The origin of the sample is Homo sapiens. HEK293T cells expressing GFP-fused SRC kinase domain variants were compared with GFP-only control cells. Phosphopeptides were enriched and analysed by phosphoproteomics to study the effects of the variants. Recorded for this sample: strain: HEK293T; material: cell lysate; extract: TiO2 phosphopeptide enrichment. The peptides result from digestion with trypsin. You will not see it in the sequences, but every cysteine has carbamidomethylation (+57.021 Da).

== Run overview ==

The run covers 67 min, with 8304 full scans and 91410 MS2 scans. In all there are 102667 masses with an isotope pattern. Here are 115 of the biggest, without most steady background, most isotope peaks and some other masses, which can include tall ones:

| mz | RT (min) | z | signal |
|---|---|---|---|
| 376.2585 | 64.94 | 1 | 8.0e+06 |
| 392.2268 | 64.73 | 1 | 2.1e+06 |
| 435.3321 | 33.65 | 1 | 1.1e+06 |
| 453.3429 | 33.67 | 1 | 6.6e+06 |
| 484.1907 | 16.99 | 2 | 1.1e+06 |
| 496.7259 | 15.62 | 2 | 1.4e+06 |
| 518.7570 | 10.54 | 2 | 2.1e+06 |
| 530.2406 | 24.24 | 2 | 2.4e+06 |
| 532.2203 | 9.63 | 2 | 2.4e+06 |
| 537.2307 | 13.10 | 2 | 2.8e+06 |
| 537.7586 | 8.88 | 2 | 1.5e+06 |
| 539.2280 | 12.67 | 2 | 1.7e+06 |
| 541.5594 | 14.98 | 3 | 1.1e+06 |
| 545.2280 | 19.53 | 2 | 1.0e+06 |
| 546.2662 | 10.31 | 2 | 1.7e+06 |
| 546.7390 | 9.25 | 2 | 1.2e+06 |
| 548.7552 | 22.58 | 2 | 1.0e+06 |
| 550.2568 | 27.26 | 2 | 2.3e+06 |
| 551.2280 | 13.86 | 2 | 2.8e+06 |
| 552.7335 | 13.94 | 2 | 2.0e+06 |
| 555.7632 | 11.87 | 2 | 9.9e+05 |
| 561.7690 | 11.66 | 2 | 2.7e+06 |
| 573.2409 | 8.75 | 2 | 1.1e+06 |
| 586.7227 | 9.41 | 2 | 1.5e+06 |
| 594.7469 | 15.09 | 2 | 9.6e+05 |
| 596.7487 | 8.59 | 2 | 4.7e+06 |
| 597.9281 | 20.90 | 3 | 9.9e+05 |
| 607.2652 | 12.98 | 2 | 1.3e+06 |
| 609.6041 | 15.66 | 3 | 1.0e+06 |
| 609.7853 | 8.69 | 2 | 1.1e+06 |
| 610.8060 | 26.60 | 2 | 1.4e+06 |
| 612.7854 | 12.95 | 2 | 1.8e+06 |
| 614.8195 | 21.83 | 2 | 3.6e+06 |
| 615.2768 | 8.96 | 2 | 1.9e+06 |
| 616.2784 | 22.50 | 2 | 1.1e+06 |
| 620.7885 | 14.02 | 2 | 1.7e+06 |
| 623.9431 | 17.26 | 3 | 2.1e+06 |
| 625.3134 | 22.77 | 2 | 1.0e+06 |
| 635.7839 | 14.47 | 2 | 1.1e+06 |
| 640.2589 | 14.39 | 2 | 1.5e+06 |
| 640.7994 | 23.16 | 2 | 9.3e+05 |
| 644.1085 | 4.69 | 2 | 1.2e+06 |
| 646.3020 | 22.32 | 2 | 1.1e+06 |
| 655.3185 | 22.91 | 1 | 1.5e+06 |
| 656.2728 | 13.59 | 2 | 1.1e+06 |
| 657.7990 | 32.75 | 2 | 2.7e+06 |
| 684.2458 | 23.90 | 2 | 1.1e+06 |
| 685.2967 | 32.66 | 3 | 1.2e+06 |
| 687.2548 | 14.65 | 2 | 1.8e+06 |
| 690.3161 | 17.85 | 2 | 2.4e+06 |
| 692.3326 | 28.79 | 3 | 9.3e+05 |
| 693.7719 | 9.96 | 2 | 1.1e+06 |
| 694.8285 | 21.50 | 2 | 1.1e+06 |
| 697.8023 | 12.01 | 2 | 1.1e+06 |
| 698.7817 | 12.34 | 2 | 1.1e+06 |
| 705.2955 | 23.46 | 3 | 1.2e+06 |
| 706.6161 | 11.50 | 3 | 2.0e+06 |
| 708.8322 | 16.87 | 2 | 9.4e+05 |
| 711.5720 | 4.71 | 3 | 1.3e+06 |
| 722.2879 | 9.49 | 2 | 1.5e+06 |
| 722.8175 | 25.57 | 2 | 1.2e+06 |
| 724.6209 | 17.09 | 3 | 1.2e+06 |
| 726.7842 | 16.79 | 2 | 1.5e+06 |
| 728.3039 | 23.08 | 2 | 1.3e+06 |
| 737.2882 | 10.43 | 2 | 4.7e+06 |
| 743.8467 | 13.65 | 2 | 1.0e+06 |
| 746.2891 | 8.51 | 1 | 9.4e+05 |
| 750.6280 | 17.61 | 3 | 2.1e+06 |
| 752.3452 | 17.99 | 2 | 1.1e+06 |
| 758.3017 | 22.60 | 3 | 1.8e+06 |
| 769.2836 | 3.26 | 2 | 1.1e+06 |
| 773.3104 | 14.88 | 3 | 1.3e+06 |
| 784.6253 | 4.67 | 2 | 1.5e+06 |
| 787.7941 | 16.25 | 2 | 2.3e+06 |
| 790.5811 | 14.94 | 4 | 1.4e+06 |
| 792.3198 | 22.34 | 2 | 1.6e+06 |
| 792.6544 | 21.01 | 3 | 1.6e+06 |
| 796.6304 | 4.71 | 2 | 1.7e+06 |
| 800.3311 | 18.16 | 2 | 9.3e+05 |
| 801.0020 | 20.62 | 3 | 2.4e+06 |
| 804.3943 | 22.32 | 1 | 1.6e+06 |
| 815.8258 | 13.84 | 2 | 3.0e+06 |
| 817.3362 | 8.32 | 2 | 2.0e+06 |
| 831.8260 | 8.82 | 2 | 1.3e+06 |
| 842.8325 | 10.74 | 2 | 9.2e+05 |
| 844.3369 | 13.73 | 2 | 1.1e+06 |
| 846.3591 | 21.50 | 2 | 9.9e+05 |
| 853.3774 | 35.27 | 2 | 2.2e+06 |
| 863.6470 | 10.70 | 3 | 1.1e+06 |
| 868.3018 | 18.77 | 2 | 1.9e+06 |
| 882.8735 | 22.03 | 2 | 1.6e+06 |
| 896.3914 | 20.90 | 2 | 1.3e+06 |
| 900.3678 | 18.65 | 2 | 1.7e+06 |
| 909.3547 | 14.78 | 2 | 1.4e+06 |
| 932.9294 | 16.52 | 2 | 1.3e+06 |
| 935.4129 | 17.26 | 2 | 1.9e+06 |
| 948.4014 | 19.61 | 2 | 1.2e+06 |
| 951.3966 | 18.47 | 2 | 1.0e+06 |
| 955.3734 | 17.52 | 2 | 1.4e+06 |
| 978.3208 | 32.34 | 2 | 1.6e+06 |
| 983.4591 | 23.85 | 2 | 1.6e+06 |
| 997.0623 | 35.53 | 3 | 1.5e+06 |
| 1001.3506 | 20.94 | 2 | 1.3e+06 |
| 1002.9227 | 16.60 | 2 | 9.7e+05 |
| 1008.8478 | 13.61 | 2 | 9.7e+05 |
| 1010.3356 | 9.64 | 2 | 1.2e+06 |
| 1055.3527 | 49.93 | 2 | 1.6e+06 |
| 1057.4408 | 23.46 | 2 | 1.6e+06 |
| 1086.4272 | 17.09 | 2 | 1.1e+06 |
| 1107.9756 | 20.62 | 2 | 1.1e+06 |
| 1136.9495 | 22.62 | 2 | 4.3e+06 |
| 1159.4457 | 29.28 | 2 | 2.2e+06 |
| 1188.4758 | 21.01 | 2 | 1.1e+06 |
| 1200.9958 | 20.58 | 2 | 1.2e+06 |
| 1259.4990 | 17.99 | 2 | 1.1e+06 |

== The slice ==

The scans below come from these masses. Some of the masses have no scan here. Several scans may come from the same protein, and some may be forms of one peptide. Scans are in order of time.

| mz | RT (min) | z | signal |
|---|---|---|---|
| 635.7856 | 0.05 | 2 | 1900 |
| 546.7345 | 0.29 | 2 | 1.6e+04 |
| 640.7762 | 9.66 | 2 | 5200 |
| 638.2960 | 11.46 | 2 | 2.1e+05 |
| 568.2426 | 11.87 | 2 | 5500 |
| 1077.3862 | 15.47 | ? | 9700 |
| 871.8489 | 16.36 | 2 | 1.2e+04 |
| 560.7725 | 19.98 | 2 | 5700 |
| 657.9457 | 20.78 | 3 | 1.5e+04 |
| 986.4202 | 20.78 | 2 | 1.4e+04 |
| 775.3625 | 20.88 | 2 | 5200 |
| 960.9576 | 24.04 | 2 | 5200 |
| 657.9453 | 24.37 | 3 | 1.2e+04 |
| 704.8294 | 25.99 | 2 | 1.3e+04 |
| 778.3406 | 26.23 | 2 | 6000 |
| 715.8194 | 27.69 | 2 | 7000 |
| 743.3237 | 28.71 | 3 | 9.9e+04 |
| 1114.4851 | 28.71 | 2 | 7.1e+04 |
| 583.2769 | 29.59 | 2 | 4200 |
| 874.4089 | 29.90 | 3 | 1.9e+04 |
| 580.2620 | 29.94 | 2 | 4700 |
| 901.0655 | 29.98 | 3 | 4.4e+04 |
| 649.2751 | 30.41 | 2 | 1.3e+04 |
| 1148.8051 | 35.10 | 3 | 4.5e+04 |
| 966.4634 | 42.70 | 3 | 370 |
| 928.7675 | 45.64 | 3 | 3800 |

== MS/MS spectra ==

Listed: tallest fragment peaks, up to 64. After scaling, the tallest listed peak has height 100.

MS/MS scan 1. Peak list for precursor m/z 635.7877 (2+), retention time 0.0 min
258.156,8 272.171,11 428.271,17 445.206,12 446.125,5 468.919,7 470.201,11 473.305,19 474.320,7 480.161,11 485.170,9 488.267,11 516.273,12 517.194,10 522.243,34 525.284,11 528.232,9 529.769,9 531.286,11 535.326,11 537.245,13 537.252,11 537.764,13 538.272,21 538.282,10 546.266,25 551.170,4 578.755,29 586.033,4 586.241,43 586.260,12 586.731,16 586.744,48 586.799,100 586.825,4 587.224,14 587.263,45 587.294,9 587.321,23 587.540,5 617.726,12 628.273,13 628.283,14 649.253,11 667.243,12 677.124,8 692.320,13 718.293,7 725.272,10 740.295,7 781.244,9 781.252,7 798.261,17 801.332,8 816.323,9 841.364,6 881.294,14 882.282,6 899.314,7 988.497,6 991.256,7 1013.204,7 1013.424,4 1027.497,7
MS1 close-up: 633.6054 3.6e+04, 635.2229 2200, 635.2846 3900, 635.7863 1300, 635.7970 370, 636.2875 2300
Peak annotations:
  473.305 y(4)
  1013.424 y(8)
  258.156 b(2)
  798.261 b(6)
  899.314 b(7)
  781.244 b(6)-NH3
  801.332 b(7)-H3PO4
  881.294 b(7)-H2O
  882.282 b(7)-NH3
  586.799 precursor-H3PO4^2
Proposed peptide: RTS[Phospho]EEDTPKK - 85%; RT[Phospho]SEEDTPKK - 5%
Protein: Inhibitor of growth protein 5 (ING5, Q8WYH8)

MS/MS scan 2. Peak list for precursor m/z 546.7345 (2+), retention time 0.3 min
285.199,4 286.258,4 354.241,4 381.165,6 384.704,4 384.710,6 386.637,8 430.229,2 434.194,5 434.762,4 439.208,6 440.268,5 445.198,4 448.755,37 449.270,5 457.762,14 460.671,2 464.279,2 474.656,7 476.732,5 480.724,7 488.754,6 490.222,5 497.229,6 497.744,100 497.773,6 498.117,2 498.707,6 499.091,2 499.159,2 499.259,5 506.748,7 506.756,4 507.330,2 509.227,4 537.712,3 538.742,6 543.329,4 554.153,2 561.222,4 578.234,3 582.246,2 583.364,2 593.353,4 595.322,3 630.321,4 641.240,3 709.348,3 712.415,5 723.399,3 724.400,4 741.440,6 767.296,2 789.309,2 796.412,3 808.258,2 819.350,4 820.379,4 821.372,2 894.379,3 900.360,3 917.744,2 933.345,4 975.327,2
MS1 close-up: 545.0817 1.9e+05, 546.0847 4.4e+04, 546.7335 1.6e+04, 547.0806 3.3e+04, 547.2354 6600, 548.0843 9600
Peak annotations:
  808.258 y(6)
  285.199 b(2)
  509.227 b(4)
  789.309 b(6)
  434.194 b(3)-H2O
  578.234 b(5)-H3PO4
  386.637 b(6)-NH3^2
  820.379 b(7)-H3PO4
  497.744 precursor-H3PO4^2
Proposed peptide: KRS[Phospho]GS[Phospho]LER - 99%
Protein: RNA-binding protein 12B (RBM12B, Q8IXT5)

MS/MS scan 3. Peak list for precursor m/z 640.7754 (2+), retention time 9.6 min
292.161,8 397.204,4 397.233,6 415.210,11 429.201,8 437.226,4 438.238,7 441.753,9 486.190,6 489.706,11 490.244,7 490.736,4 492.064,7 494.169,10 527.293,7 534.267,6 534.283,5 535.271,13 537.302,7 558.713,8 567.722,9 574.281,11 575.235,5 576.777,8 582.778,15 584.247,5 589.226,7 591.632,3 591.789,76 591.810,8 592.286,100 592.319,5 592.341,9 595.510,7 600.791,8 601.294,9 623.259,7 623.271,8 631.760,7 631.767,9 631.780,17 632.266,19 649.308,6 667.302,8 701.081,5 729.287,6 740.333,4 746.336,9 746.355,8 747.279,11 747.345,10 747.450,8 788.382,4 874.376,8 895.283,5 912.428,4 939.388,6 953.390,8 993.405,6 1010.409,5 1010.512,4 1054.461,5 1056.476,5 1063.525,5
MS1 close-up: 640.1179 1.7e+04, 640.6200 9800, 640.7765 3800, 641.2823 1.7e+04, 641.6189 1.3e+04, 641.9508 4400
Peak annotations:
  397.204 y(3)
  534.267 y(4)
  746.355 y(6)
  1010.409 y(8)
  632.266 b(5)
  747.279 b(6)
  486.190 b(8)^2
  567.722 b(9)^2
  912.428 y(8)-H3PO4
  437.226 b(4)-H3PO4
  534.283 b(5)-H3PO4
  649.308 b(6)-H3PO4
  558.713 b(9)-H2O^2
  591.789 precursor-H3PO4^2
  631.767 precursor-H2O^2
  592.286 precursor-H3PO4^2 iso1
Proposed peptide: RNPS[Phospho]PDHSYK - 99%
Protein: U2 small nuclear ribonucleoprotein auxiliary factor 35 kDa subunit-related protein 2 (ZRSR2, Q15696)

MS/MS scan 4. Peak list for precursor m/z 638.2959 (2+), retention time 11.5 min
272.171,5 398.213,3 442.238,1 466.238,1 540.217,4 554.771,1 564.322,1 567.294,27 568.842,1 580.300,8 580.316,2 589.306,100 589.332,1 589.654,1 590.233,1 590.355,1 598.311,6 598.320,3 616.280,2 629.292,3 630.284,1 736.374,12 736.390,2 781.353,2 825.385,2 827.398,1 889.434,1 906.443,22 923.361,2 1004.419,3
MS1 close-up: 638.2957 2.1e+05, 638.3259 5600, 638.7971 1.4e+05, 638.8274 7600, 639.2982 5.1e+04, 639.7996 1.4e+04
Peak annotations:
  272.171 y(2)
  540.217 y(4)
  923.361 y(9)
  564.322 b(6)
  736.374 b(8)
  1004.419 b(10)
  442.238 y(4)-H3PO4
  825.385 y(9)-H3PO4
  906.443 b(10)-H3PO4
  589.306 precursor-H3PO4^2
  629.292 precursor-H2O^2
Proposed peptide: PVRPGGGDTS[Phospho]PR - 75%
Protein: Protein PRRC2B (PRRC2B, Q5JSZ5), if the peptide is right

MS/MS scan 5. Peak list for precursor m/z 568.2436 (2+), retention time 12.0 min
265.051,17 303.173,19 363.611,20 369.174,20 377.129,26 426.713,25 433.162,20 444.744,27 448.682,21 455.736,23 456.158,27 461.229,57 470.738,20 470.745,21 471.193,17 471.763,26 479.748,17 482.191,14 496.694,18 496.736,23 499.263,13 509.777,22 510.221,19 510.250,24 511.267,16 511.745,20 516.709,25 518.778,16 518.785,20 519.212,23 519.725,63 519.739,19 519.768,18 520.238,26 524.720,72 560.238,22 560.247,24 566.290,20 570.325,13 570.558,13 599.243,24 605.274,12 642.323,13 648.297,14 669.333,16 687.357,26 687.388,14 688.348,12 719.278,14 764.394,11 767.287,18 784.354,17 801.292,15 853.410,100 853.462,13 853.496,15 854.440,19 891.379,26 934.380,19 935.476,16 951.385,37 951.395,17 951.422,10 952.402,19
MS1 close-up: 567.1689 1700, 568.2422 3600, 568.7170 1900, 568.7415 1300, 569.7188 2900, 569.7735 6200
Peak annotations:
  303.173 y(2)
  951.395 y(8)
  524.720 y(9)^2
  369.174 b(4)
  669.333 y(6)-H3PO4
  853.410 y(8)-H3PO4
  934.380 y(8)-NH3
  952.402 y(8) iso1
Proposed peptide: SPPSPAT[Phospho]DQR - 55%; SPPS[Phospho]PATDQR - 35%
Protein: Capping protein, Arp2/3 and myosin-I linker protein 2 (CARMIL2, Q6F5E8)

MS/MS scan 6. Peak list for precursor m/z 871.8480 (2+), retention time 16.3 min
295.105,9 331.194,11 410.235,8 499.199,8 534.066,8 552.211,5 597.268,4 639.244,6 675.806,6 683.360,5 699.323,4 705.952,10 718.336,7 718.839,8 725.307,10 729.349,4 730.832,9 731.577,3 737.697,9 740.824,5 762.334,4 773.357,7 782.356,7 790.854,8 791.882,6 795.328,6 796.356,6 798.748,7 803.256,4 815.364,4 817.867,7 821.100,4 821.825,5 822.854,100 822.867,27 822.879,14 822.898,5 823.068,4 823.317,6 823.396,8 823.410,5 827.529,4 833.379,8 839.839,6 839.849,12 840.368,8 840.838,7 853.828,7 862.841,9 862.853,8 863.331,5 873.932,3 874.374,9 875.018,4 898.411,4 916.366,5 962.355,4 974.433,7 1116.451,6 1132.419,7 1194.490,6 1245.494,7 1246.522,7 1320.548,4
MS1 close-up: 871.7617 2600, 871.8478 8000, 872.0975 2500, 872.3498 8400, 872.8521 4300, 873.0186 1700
Peak annotations:
  331.194 y(3)
  597.268 y(5)
  552.211 b(4)
  639.244 b(5)
  962.355 b(7)
  1245.494 b(10)
  683.360 y(7)-H3PO4
  675.806 y(12)-H3PO4^2
  822.854 precursor-H3PO4^2
  839.849 precursor-CH4SO^2
  862.841 precursor-H2O^2
  863.331 precursor-NH3^2
Proposed peptide: FM[Oxidation]EQSRS[Phospho]PSVS[Phospho]PSK - 70%; FM[Oxidation]EQS[Phospho]RSPSVS[Phospho]PSK - 10%; FM[Oxidation]EQSRS[Phospho]PSVSPS[Phospho]K - 10%
Protein: Syndetin (VPS50, Q96JG6)

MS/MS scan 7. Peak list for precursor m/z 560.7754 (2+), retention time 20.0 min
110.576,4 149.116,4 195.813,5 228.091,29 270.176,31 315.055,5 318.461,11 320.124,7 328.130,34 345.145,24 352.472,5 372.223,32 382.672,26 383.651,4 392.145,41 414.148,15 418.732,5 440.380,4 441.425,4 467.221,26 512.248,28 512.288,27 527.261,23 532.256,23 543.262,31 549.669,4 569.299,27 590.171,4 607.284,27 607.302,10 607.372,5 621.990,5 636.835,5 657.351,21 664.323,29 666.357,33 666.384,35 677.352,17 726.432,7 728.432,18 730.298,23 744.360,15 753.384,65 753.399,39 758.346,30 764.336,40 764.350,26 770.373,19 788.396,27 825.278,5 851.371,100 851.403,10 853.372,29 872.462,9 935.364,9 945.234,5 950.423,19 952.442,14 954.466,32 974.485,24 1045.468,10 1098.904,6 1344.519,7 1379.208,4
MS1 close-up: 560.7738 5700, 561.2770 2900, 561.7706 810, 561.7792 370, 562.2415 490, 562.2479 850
Peak annotations:
  372.223 y(3)
  764.336 y(6)
  382.672 y(6)^2
  851.371 y(7)
  950.423 y(8)
  532.256 y(9)^2
  270.176 b(3)
  569.299 y(5)-H3PO4
  666.357 y(6)-H3PO4
  753.384 y(7)-H3PO4
Proposed peptide: GLVSPQS[Phospho]PQK - 99%
Protein: B-cell lymphoma 6 protein (BCL6, P41182)

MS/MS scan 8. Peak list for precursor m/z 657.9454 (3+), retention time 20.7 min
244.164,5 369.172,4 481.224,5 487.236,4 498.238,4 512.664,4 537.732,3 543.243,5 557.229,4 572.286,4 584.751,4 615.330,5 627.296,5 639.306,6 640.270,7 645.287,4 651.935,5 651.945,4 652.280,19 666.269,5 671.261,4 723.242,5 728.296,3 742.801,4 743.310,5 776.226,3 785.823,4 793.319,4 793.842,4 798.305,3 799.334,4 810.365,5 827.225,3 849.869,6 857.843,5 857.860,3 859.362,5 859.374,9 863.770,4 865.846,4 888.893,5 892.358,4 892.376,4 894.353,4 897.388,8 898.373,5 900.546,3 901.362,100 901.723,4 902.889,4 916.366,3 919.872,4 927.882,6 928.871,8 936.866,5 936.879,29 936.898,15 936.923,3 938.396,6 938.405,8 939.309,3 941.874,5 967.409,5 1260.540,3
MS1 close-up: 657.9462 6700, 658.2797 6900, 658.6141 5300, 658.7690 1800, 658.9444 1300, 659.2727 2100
Peak annotations:
  244.164 y(2)
  615.330 y(5)
  537.732 y(8)^2
  742.801 y(12)^2
  793.319 y(13)^2
  857.843 y(14)^2
  901.362 y(15)^2
  936.879 y(16)^2
  898.373 b(9)
  557.229 y(9)-H2O^2
  892.358 y(15)-H2O^2
  927.882 y(16)-H2O^2
  369.172 b(4)-H2O
  967.409 b(10)-H2O
  651.945 precursor-H2O^3
  652.280 precursor-NH3^3
Proposed peptide: VASETHSEGSEY[Phospho]EELPK - 95%
Protein: Protein PRRC2B (PRRC2B, Q5JSZ5)

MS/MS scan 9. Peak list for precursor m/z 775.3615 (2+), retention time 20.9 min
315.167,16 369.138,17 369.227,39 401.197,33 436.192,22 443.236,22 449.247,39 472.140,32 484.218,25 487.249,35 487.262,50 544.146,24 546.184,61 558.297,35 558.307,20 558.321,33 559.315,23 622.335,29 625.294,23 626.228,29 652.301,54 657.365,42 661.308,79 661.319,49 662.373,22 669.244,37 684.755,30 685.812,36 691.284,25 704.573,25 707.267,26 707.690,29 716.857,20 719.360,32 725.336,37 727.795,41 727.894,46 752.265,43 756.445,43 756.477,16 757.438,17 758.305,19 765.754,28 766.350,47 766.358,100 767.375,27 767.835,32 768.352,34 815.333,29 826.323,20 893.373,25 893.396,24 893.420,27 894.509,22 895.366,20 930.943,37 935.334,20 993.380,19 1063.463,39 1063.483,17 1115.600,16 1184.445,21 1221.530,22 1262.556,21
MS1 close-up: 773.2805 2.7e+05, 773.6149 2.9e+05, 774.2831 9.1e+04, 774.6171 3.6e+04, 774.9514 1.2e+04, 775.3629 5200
Peak annotations:
  487.262 y(5)
  558.297 y(6)
  657.365 y(7)
  756.445 y(8)
  661.308 y(12)^2
  472.140 b(3)
  893.373 b(7)
  1063.463 b(9)
  1221.530 b(11)
  652.301 y(12)-H2O^2
  766.358 precursor-H2O^2
  544.146 internal DY[Phospho]GQ
Proposed peptide: LDY[Phospho]GQHVVAGTPGR - 99%
Protein: Eukaryotic initiation factor 4A-III (EIF4A3, P38919)

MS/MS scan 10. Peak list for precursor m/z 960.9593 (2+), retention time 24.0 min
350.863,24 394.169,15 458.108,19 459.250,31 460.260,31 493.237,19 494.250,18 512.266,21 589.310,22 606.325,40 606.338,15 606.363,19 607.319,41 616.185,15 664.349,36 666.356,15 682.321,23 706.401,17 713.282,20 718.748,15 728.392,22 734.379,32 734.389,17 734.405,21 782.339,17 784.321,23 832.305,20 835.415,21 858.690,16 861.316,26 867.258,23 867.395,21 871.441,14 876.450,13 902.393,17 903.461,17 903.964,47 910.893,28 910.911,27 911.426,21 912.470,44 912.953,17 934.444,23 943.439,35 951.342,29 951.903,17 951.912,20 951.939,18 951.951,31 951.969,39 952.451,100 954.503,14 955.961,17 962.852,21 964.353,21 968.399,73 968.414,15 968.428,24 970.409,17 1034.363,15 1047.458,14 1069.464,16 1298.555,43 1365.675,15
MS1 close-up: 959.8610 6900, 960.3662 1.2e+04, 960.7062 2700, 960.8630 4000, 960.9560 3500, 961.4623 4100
Peak annotations:
  459.250 y(4)
  784.321 y(7)
  968.414 y(9)
  1069.464 y(10)
  1298.555 y(13)
  394.169 b(4)-NH3
  493.237 b(5)-NH3
  606.325 b(6)-NH3
  734.379 b(8)-NH3
  835.415 b(9)-NH3
  951.951 precursor-H2O^2
  952.451 precursor-NH3^2
Proposed peptide: QPGQVIGATTPSTGS[Phospho]PTNK - 80%; QPGQVIGATTPST[Phospho]GSPTNK - 5%
Protein: YEATS domain-containing protein 2 (YEATS2, Q9ULM3)

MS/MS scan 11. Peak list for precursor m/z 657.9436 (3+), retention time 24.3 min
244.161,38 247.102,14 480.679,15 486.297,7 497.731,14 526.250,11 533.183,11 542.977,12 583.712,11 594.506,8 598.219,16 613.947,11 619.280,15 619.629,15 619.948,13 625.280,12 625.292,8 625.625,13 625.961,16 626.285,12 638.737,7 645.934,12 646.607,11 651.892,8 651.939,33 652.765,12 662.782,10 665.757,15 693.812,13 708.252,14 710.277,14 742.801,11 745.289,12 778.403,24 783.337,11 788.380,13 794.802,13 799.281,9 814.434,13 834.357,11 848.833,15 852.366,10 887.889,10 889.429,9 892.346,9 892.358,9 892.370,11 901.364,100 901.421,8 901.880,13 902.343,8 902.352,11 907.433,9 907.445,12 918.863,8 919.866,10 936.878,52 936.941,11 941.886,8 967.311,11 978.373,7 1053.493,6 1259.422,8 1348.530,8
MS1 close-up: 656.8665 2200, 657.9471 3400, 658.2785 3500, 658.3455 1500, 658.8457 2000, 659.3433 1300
Same precursor as scan 8, but 4 min later. A modification may sit on another residue here, which would move the fragments between the two sites. Shared peaks include that scan's y(2), y(12)^2, y(15)^2 and y(16)^2.
Peak annotations:
  244.161 y(2)
  486.297 y(4)
  778.403 y(6)
  907.445 y(7)
  497.731 y(8)^2
  526.250 y(9)^2
  742.801 y(12)^2
  901.364 y(15)^2
  936.878 y(16)^2
  625.292 b(6)
  978.373 b(9)
  889.429 y(7)-H2O
  625.280 y(11)-H3PO4^2
  665.757 y(11)-NH3^2
  693.812 y(12)-H3PO4^2
  848.833 y(14)-H2O^2
  852.366 y(15)-H3PO4^2
  892.358 y(15)-H2O^2
  887.889 y(16)-H3PO4^2
  480.679 b(9)-H2O^2
  799.281 b(14)-H2O^2
  651.939 precursor-H2O^3
Proposed peptide: VASETHS[Phospho]EGSEYEELPK - 80%; VASETHSEGS[Phospho]EYEELPK - 15%
Protein: Protein PRRC2B (PRRC2B, Q5JSZ5)

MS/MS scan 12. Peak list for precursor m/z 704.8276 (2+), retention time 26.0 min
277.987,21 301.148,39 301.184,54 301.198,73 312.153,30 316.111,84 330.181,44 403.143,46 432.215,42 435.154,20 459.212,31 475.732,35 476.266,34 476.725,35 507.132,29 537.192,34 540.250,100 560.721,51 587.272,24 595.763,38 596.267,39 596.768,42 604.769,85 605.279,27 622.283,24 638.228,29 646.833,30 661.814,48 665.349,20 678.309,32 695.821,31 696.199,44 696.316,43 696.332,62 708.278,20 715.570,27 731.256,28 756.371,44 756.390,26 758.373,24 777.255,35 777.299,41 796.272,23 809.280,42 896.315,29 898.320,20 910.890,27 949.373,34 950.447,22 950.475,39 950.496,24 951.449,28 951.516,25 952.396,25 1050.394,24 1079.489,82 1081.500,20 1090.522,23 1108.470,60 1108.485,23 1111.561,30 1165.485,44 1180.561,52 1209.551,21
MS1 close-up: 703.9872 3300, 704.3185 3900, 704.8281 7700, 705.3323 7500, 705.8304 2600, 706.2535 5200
Peak annotations:
  301.184 y(3)
  756.371 y(6)
  950.447 y(8)
  475.732 y(8)^2
  1079.489 y(9)
  540.250 y(9)^2
  604.769 y(10)^2
  459.212 b(4)
  896.315 b(7)
  1108.470 b(9)
  1165.485 b(10)
  595.763 y(10)-H2O^2
  596.267 y(10)-NH3^2
  312.153 b(3)-H2O
  695.821 precursor-H2O^2
  696.316 precursor-NH3^2
  316.111 internal EEG
  596.768 y(10)-NH3^2 iso1
Proposed peptide: SLEEGHY[Phospho]VIGPK - 99%
Protein: GRB2-associated and regulator of MAPK protein 1 (GAREM1, Q9H706)

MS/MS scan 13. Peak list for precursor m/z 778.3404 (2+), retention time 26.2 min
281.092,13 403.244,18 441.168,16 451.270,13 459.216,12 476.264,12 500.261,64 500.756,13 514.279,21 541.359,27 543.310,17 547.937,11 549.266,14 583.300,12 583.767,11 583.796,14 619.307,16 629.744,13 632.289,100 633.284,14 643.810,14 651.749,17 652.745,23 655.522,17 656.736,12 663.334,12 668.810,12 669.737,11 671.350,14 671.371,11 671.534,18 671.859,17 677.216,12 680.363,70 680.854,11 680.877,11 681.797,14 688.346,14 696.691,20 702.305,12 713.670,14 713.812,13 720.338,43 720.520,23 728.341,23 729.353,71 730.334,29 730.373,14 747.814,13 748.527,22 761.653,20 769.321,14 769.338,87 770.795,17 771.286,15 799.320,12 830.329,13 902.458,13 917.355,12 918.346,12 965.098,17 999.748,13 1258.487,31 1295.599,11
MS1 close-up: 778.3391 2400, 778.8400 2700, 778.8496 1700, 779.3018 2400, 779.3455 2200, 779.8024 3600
Peak annotations:
  541.359 y(4)
  902.458 y(7)
  500.261 y(8)^2
  583.767 y(9)^2
  632.289 y(10)^2
  713.812 y(11)^2
  451.270 y(8)-H3PO4^2
  583.300 y(10)-H3PO4^2
  917.355 b(8)-H3PO4
  729.353 precursor-H3PO4^2
  769.338 precursor-H2O^2
  583.796 y(10)-H3PO4^2 iso1
Proposed peptide: EYPS[Phospho]PPPS[Phospho]PLRR - 99%
Protein: Protein TANC2 (TANC2, Q9HCD6)

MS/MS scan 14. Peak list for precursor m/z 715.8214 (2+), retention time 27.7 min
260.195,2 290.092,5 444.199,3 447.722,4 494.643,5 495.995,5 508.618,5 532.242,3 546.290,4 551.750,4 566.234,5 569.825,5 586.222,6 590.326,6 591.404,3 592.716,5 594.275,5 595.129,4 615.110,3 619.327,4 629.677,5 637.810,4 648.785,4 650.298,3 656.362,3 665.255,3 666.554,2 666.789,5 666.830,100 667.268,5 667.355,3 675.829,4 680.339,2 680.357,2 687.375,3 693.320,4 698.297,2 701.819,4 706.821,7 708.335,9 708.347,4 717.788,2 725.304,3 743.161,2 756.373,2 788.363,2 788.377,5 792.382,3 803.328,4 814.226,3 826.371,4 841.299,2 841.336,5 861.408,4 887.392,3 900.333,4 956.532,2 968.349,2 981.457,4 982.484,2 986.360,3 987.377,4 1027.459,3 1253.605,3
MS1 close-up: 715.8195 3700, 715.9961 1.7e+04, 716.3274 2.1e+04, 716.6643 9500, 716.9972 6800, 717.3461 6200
Peak annotations:
  260.195 y(2)
  590.326 y(5)
  792.382 y(7)
  841.299 b(7)
  586.222 b(10)^2
  861.408 y(8)-H2O
  666.830 precursor-H3PO4^2
Proposed peptide: S[Phospho]ERVSSDGSWLK - 50%; SERVS[Phospho]SDGSWLK - 35%
Protein: Ras GTPase-activating-like protein IQGAP2 (IQGAP2, Q13576)

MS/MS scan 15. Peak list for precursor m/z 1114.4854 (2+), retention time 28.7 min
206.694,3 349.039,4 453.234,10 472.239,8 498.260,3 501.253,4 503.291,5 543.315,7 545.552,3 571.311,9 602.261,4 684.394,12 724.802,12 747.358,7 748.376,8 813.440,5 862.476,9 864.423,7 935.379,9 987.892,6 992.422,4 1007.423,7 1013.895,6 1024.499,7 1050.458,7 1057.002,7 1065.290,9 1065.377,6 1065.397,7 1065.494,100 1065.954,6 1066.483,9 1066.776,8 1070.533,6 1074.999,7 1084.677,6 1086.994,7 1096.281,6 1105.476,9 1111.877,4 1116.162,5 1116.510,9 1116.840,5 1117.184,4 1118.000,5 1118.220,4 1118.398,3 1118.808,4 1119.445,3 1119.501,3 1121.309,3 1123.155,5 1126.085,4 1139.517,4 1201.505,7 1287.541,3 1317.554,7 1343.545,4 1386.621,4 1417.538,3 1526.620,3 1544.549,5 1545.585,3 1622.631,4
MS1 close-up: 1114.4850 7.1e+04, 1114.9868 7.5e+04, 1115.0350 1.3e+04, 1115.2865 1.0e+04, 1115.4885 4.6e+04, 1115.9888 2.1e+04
Peak annotations:
  503.291 y(4)
  747.358 y(6)
  1544.549 y(12)
  1007.423 y(16)^2
  472.239 b(4)
  571.311 b(5)
  684.394 b(6)
  813.440 b(7)
  1070.533 b(9)
  1317.554 y(11)-H3PO4
  543.315 a(5)
  1065.494 precursor-H3PO4^2
  1105.476 precursor-H2O^2
Proposed peptide: TIQEVLEEQS[Phospho]EDEDREAK - 90%
Protein: DNA ligase 1 (LIG1, P18858)

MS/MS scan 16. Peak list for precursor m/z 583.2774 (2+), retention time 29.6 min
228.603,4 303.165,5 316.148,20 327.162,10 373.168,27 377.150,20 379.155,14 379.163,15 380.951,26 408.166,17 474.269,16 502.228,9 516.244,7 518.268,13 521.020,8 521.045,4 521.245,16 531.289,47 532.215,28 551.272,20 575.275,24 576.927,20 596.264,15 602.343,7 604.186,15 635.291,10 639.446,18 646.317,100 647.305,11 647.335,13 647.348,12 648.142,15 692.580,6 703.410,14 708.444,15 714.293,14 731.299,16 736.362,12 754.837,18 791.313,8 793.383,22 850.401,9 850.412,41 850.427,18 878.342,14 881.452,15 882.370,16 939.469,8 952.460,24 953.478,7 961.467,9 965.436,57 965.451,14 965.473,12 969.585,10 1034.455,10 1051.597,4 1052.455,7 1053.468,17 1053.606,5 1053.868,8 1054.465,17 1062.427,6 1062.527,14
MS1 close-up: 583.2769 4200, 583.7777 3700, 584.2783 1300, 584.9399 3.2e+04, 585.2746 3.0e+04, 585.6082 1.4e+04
Peak annotations:
  793.383 y(7)
  850.412 y(8)
  965.436 y(9)
  1052.455 y(10)
  316.148 b(3)
  373.168 b(4)
  878.342 b(9)
  1034.455 y(10)-H2O
Proposed peptide: LSDGDMTSALR - 80%
Protein: ATR-interacting protein (ATRIP, Q8WXE1), if the peptide is right

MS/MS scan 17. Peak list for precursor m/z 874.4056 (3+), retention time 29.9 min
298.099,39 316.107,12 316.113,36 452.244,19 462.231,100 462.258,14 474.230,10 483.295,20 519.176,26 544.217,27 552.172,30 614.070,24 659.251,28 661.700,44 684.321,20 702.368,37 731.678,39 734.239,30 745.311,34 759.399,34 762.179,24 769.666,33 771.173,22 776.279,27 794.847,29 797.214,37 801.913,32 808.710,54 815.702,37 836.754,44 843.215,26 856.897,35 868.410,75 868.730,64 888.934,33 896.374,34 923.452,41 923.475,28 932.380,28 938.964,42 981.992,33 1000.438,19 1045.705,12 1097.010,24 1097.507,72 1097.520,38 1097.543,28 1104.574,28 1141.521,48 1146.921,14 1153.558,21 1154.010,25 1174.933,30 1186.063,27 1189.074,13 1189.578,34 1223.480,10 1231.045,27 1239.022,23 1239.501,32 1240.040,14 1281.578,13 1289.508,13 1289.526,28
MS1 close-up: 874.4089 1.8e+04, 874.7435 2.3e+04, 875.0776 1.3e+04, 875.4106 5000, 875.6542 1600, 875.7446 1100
Peak annotations:
  801.913 y(15)^2
  888.934 y(17)^2
  981.992 y(19)^2
  1097.010 y(21)^2
  1153.558 y(22)^2
  1189.074 y(23)^2
  316.113 b(3)
  544.217 b(5)
  659.251 b(6)
  932.380 b(9)
  1104.574 y(22)-H3PO4^2
  298.099 b(3)-H2O
  868.410 precursor-H2O^3
  868.730 precursor-NH3^3
  1097.520 y(21)^2 iso1
  1189.578 y(23)^2 iso1
Proposed peptide: EDALDDSVSSSSVHASPLASS[Phospho]PVRK - 45%; EDALDDSVSSSSVHAS[Phospho]PLASSPVRK - 20%; EDALDDSVSSSSVHASPLAS[Phospho]SPVRK - 15%
Protein: E3 SUMO-protein ligase RanBP2 (RANBP2, P49792) (or a close relative)

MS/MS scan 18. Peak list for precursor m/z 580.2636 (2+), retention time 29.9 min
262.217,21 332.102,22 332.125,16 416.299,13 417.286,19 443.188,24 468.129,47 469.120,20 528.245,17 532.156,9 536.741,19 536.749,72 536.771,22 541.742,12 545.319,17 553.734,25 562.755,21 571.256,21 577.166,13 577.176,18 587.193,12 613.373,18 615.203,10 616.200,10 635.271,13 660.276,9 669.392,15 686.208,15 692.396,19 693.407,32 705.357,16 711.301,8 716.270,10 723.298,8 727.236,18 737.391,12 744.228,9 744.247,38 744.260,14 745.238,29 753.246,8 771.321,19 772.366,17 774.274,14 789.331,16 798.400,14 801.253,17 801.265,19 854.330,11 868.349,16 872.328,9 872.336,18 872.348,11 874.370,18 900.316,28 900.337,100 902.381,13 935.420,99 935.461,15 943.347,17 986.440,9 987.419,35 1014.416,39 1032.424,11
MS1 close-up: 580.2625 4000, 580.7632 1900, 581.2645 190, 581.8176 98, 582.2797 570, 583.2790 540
Peak annotations:
  545.319 y(5)
  692.396 y(6)
  935.420 y(7)
  536.749 y(8)^2
  468.129 b(3)
  615.203 b(4)
  744.247 b(5)
  801.265 b(6)
  900.337 b(7)
  872.336 a(7)
  571.256 precursor-H2O^2
  577.176 internal Y[Phospho]FEG
Proposed peptide: SHY[Phospho]FEGVLK - 99%
Protein: 5'-AMP-activated protein kinase subunit gamma-1 (PRKAG1, P54619)

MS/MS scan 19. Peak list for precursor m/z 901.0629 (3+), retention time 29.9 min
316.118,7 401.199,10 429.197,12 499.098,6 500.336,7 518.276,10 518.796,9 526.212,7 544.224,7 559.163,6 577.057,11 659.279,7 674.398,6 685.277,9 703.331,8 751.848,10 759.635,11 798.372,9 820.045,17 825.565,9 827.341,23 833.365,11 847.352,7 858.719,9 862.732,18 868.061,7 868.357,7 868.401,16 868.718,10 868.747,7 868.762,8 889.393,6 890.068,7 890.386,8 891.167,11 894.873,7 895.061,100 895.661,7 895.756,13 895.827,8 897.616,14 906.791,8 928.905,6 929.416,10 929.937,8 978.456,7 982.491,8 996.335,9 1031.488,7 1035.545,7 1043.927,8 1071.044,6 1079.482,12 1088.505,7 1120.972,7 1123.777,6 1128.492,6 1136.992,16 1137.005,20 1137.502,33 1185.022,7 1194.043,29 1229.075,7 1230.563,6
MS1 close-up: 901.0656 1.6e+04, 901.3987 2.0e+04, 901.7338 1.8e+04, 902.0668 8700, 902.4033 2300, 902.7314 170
Peak annotations:
  798.372 y(14)^2
  928.905 y(17)^2
  978.456 y(18)^2
  1079.482 y(20)^2
  1136.992 y(21)^2
  1229.075 y(23)^2
  316.118 b(3)
  429.197 b(4)
  544.224 b(5)
  833.365 y(15)-NH3^2
  1128.492 y(21)-NH3^2
  1185.022 y(22)-NH3^2
  526.212 b(5)-H2O
  827.341 b(8)-H2O
  868.401 precursor-H3PO4^3
  895.061 precursor-H2O^3
  1137.502 y(21)^2 iso1
Proposed peptide: EDALDDSVSSSSVHAS[Phospho]PLASS[Phospho]PVRK - 40%; EDALDDSVSSSSVHASPLAS[Phospho]S[Phospho]PVRK - 15%; EDALDDSVSSSSVHAS[Phospho]PLAS[Phospho]SPVRK - 10%; EDALDDSVSSSS[Phospho]VHASPLASS[Phospho]PVRK - 5%
Protein: E3 SUMO-protein ligase RanBP2 (RANBP2, P49792) (or a close relative), if the peptide is right

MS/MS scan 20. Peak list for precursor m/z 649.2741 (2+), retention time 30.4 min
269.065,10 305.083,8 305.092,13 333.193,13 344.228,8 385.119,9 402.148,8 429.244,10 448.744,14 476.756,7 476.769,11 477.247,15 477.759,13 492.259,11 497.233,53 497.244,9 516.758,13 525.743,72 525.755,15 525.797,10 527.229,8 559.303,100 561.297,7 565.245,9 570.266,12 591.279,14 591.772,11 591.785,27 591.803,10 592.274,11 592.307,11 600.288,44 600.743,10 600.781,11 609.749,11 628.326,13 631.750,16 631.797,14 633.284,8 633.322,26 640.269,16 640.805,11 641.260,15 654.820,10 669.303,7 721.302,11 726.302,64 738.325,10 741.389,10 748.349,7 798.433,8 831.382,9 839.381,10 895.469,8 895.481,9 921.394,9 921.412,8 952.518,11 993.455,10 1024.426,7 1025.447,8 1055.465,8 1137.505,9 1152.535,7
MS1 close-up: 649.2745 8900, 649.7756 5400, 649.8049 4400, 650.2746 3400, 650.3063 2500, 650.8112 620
Peak annotations:
  559.303 y(5)
  726.302 y(6)
  839.381 y(7)
  993.455 y(9)
  497.233 y(9)^2
  525.743 y(10)^2
  1137.505 y(11)
  305.092 b(3)
  402.148 b(4)
  628.326 y(6)-H3PO4
  798.433 y(8)-H3PO4
  895.481 y(9)-H3PO4
  476.756 y(10)-H3PO4^2
  738.325 b(8)-H3PO4
  1025.447 b(11)-H3PO4
  600.288 precursor-H3PO4^2
  640.269 precursor-H2O^2
Proposed peptide: CSGPGLS[Phospho]PGMVR - 99%
Protein: Filamin-A (FLNA, P21333)

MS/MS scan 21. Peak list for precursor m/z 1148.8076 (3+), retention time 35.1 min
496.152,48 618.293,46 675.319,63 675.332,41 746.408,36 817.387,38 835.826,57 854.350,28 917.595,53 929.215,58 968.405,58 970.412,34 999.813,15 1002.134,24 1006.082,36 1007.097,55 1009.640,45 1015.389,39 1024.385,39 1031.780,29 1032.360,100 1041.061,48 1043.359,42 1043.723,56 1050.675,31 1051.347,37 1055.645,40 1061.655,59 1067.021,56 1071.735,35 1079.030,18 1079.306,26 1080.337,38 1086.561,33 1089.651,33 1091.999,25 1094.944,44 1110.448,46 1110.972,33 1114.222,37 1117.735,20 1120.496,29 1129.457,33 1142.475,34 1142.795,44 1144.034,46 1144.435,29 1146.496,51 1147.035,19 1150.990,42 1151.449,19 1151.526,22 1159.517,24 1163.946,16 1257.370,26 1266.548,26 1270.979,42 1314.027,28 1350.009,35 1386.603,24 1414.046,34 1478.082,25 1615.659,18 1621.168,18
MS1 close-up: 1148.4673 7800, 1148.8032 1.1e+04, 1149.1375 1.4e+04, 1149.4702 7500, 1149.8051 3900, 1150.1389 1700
Peak annotations:
  618.293 y(6)
  675.319 y(7)
  817.387 y(9)
  1120.496 y(12)
  835.826 y(17)^2
  496.152 b(4)
  1144.435 b(10)
  1615.659 b(14)
  1314.027 b(24)^2
  1386.603 y(27)-H2O^2
  1159.517 b(11)-H3PO4
  1142.475 precursor-H2O^3
  1142.795 precursor-NH3^3
Proposed peptide: RGS[Phospho]DASDFDLLETQSACSDTSESSAAGGQGNSR via the M+1 peak - 45%; RGSDAS[Phospho]DFDLLETQSACSDTSESSAAGGQGNSR via the M+1 peak - 40%
Protein: Microtubule-actin cross-linking factor 1, isoforms 1/2/3/4/5 (MACF1, Q9UPN3)

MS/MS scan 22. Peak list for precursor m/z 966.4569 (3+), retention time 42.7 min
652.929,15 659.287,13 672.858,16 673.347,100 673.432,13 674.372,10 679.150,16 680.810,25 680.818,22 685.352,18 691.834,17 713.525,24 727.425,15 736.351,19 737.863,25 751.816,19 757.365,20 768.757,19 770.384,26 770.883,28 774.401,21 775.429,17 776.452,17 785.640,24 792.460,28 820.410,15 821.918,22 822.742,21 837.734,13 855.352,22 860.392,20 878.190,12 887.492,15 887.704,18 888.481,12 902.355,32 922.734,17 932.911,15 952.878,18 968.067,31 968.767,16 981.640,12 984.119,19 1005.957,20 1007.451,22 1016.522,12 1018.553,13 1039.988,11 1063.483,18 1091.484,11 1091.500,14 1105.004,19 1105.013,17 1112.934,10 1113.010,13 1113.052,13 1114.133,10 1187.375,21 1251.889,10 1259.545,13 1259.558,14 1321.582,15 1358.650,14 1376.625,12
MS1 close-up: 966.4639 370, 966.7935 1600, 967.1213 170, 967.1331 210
Peak annotations:
  673.347 y(6)
  774.401 y(7)
  887.492 y(8)
  1016.522 y(9)
  1259.558 y(10)
  1358.650 y(11)
  736.351 y(12)^2
  685.352 b(6)
  770.384 b(14)^2
  1005.957 b(17)^2
  1113.010 b(19)^2
  757.365 y(7)-NH3
  1376.625 y(24)-NH3^2
  932.911 b(16)-NH3^2
  770.883 b(14)^2 iso1
Proposed peptide: KKPEDSPSDDDVLIVY[Phospho]ELTPTAEQK - 90%
Protein: E3 SUMO-protein ligase RanBP2 (RANBP2, P49792)

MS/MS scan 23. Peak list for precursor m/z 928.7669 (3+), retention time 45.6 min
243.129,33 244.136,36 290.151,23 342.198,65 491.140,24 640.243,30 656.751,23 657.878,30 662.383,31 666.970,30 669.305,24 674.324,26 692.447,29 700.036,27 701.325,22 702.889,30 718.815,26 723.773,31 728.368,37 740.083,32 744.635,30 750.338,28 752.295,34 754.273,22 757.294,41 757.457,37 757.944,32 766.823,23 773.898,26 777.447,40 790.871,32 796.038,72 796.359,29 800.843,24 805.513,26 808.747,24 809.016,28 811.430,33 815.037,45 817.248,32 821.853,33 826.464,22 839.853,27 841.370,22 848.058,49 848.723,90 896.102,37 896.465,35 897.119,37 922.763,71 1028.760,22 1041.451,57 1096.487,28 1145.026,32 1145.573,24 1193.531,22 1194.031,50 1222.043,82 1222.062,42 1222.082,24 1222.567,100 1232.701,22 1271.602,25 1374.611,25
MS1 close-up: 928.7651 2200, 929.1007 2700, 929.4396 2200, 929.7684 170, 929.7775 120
Peak annotations:
  290.151 y(2)
  839.853 y(13)^2
  1096.487 y(18)^2
  1145.026 y(19)^2
  1193.531 y(20)^2
  1222.043 y(21)^2
  815.037 y(21)^3
  1271.602 y(22)^2
  848.058 y(22)^3
  243.129 b(2)
  342.198 b(3)
  777.447 b(8)
  757.294 y(12)-H2O^2
  790.871 y(13)-H3PO4^2
  896.102 precursor-H3PO4^3
  922.763 precursor-H2O^3
  1194.031 y(20)^2 iso1
Proposed peptide: ELVGPPLAETVFT[Phospho]PKTS[Phospho]PENVQDR - 40%; ELVGPPLAETVFTPKT[Phospho]S[Phospho]PENVQDR - 35%; ELVGPPLAETVFT[Phospho]PKT[Phospho]SPENVQDR - 10%
Protein: E3 SUMO-protein ligase RanBP2 (RANBP2, P49792)

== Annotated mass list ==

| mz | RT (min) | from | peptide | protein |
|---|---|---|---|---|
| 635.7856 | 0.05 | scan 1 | RTS[Phospho]EEDTPKK (site uncertain) | ING5 |
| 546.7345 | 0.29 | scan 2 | KRS[Phospho]GS[Phospho]LER | RBM12B |
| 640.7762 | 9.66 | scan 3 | RNPS[Phospho]PDHSYK | ZRSR2 |
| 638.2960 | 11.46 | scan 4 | PVRPGGGDTS[Phospho]PR (uncertain) | PRRC2B, if the peptide is right |
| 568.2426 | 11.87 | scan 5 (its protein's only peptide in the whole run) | SPPSPAT[Phospho]DQR (site uncertain) | CARMIL2 (rests on one peptide) |
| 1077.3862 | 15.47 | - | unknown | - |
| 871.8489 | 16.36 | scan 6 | FM[Oxidation]EQSRS[Phospho]PSVS[Phospho]PSK (site uncertain) | VPS50 |
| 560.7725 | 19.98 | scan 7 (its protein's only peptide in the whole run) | GLVSPQS[Phospho]PQK | BCL6 (rests on one peptide) |
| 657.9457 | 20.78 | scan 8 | VASETHSEGSEY[Phospho]EELPK | PRRC2B |
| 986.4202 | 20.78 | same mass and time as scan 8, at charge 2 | VASETHSEGSEY[Phospho]EELPK | PRRC2B |
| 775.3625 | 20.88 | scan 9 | LDY[Phospho]GQHVVAGTPGR | EIF4A3 |
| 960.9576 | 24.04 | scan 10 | QPGQVIGATTPSTGS[Phospho]PTNK (site uncertain) | YEATS2 |
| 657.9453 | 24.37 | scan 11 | VASETHS[Phospho]EGSEYEELPK (site uncertain) | PRRC2B |
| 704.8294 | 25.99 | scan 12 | SLEEGHY[Phospho]VIGPK | GAREM1 |
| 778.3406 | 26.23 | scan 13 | EYPS[Phospho]PPPS[Phospho]PLRR | TANC2 |
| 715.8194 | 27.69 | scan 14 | S[Phospho]ERVSSDGSWLK (site uncertain) | IQGAP2 |
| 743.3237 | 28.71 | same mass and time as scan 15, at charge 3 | TIQEVLEEQS[Phospho]EDEDREAK | LIG1 |
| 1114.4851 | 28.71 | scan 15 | TIQEVLEEQS[Phospho]EDEDREAK | LIG1 |
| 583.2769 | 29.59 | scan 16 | LSDGDMTSALR (uncertain) | ATRIP, if the peptide is right |
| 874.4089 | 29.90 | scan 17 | EDALDDSVSSSSVHASPLASS[Phospho]PVRK (site uncertain) | RANBP2 (or a close relative) |
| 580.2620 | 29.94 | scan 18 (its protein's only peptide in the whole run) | SHY[Phospho]FEGVLK | PRKAG1 (rests on one peptide) |
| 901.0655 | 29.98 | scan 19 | EDALDDSVSSSSVHAS[Phospho]PLASS[Phospho]PVRK (only a guess) | RANBP2 (or a close relative), if the peptide is right |
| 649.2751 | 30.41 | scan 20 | CSGPGLS[Phospho]PGMVR | FLNA |
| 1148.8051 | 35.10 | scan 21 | RGS[Phospho]DASDFDLLETQSACSDTSESSAAGGQGNSR via the M+1 peak (site uncertain) | MACF1 |
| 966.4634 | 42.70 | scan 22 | KKPEDSPSDDDVLIVY[Phospho]ELTPTAEQK | RANBP2 |
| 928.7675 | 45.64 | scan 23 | ELVGPPLAETVFT[Phospho]PKTS[Phospho]PENVQDR (site uncertain) | RANBP2 |

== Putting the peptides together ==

- Scans 17, 22 and 23: 3 peptides of E3 SUMO-protein ligase RanBP2 (RANBP2, P49792). These scans cover residues 1384-1407, 2231-2255 and 2621-2645 of its 3224 residues. 1 of the peptides could also come from a close relative. Scan 19 may belong here too.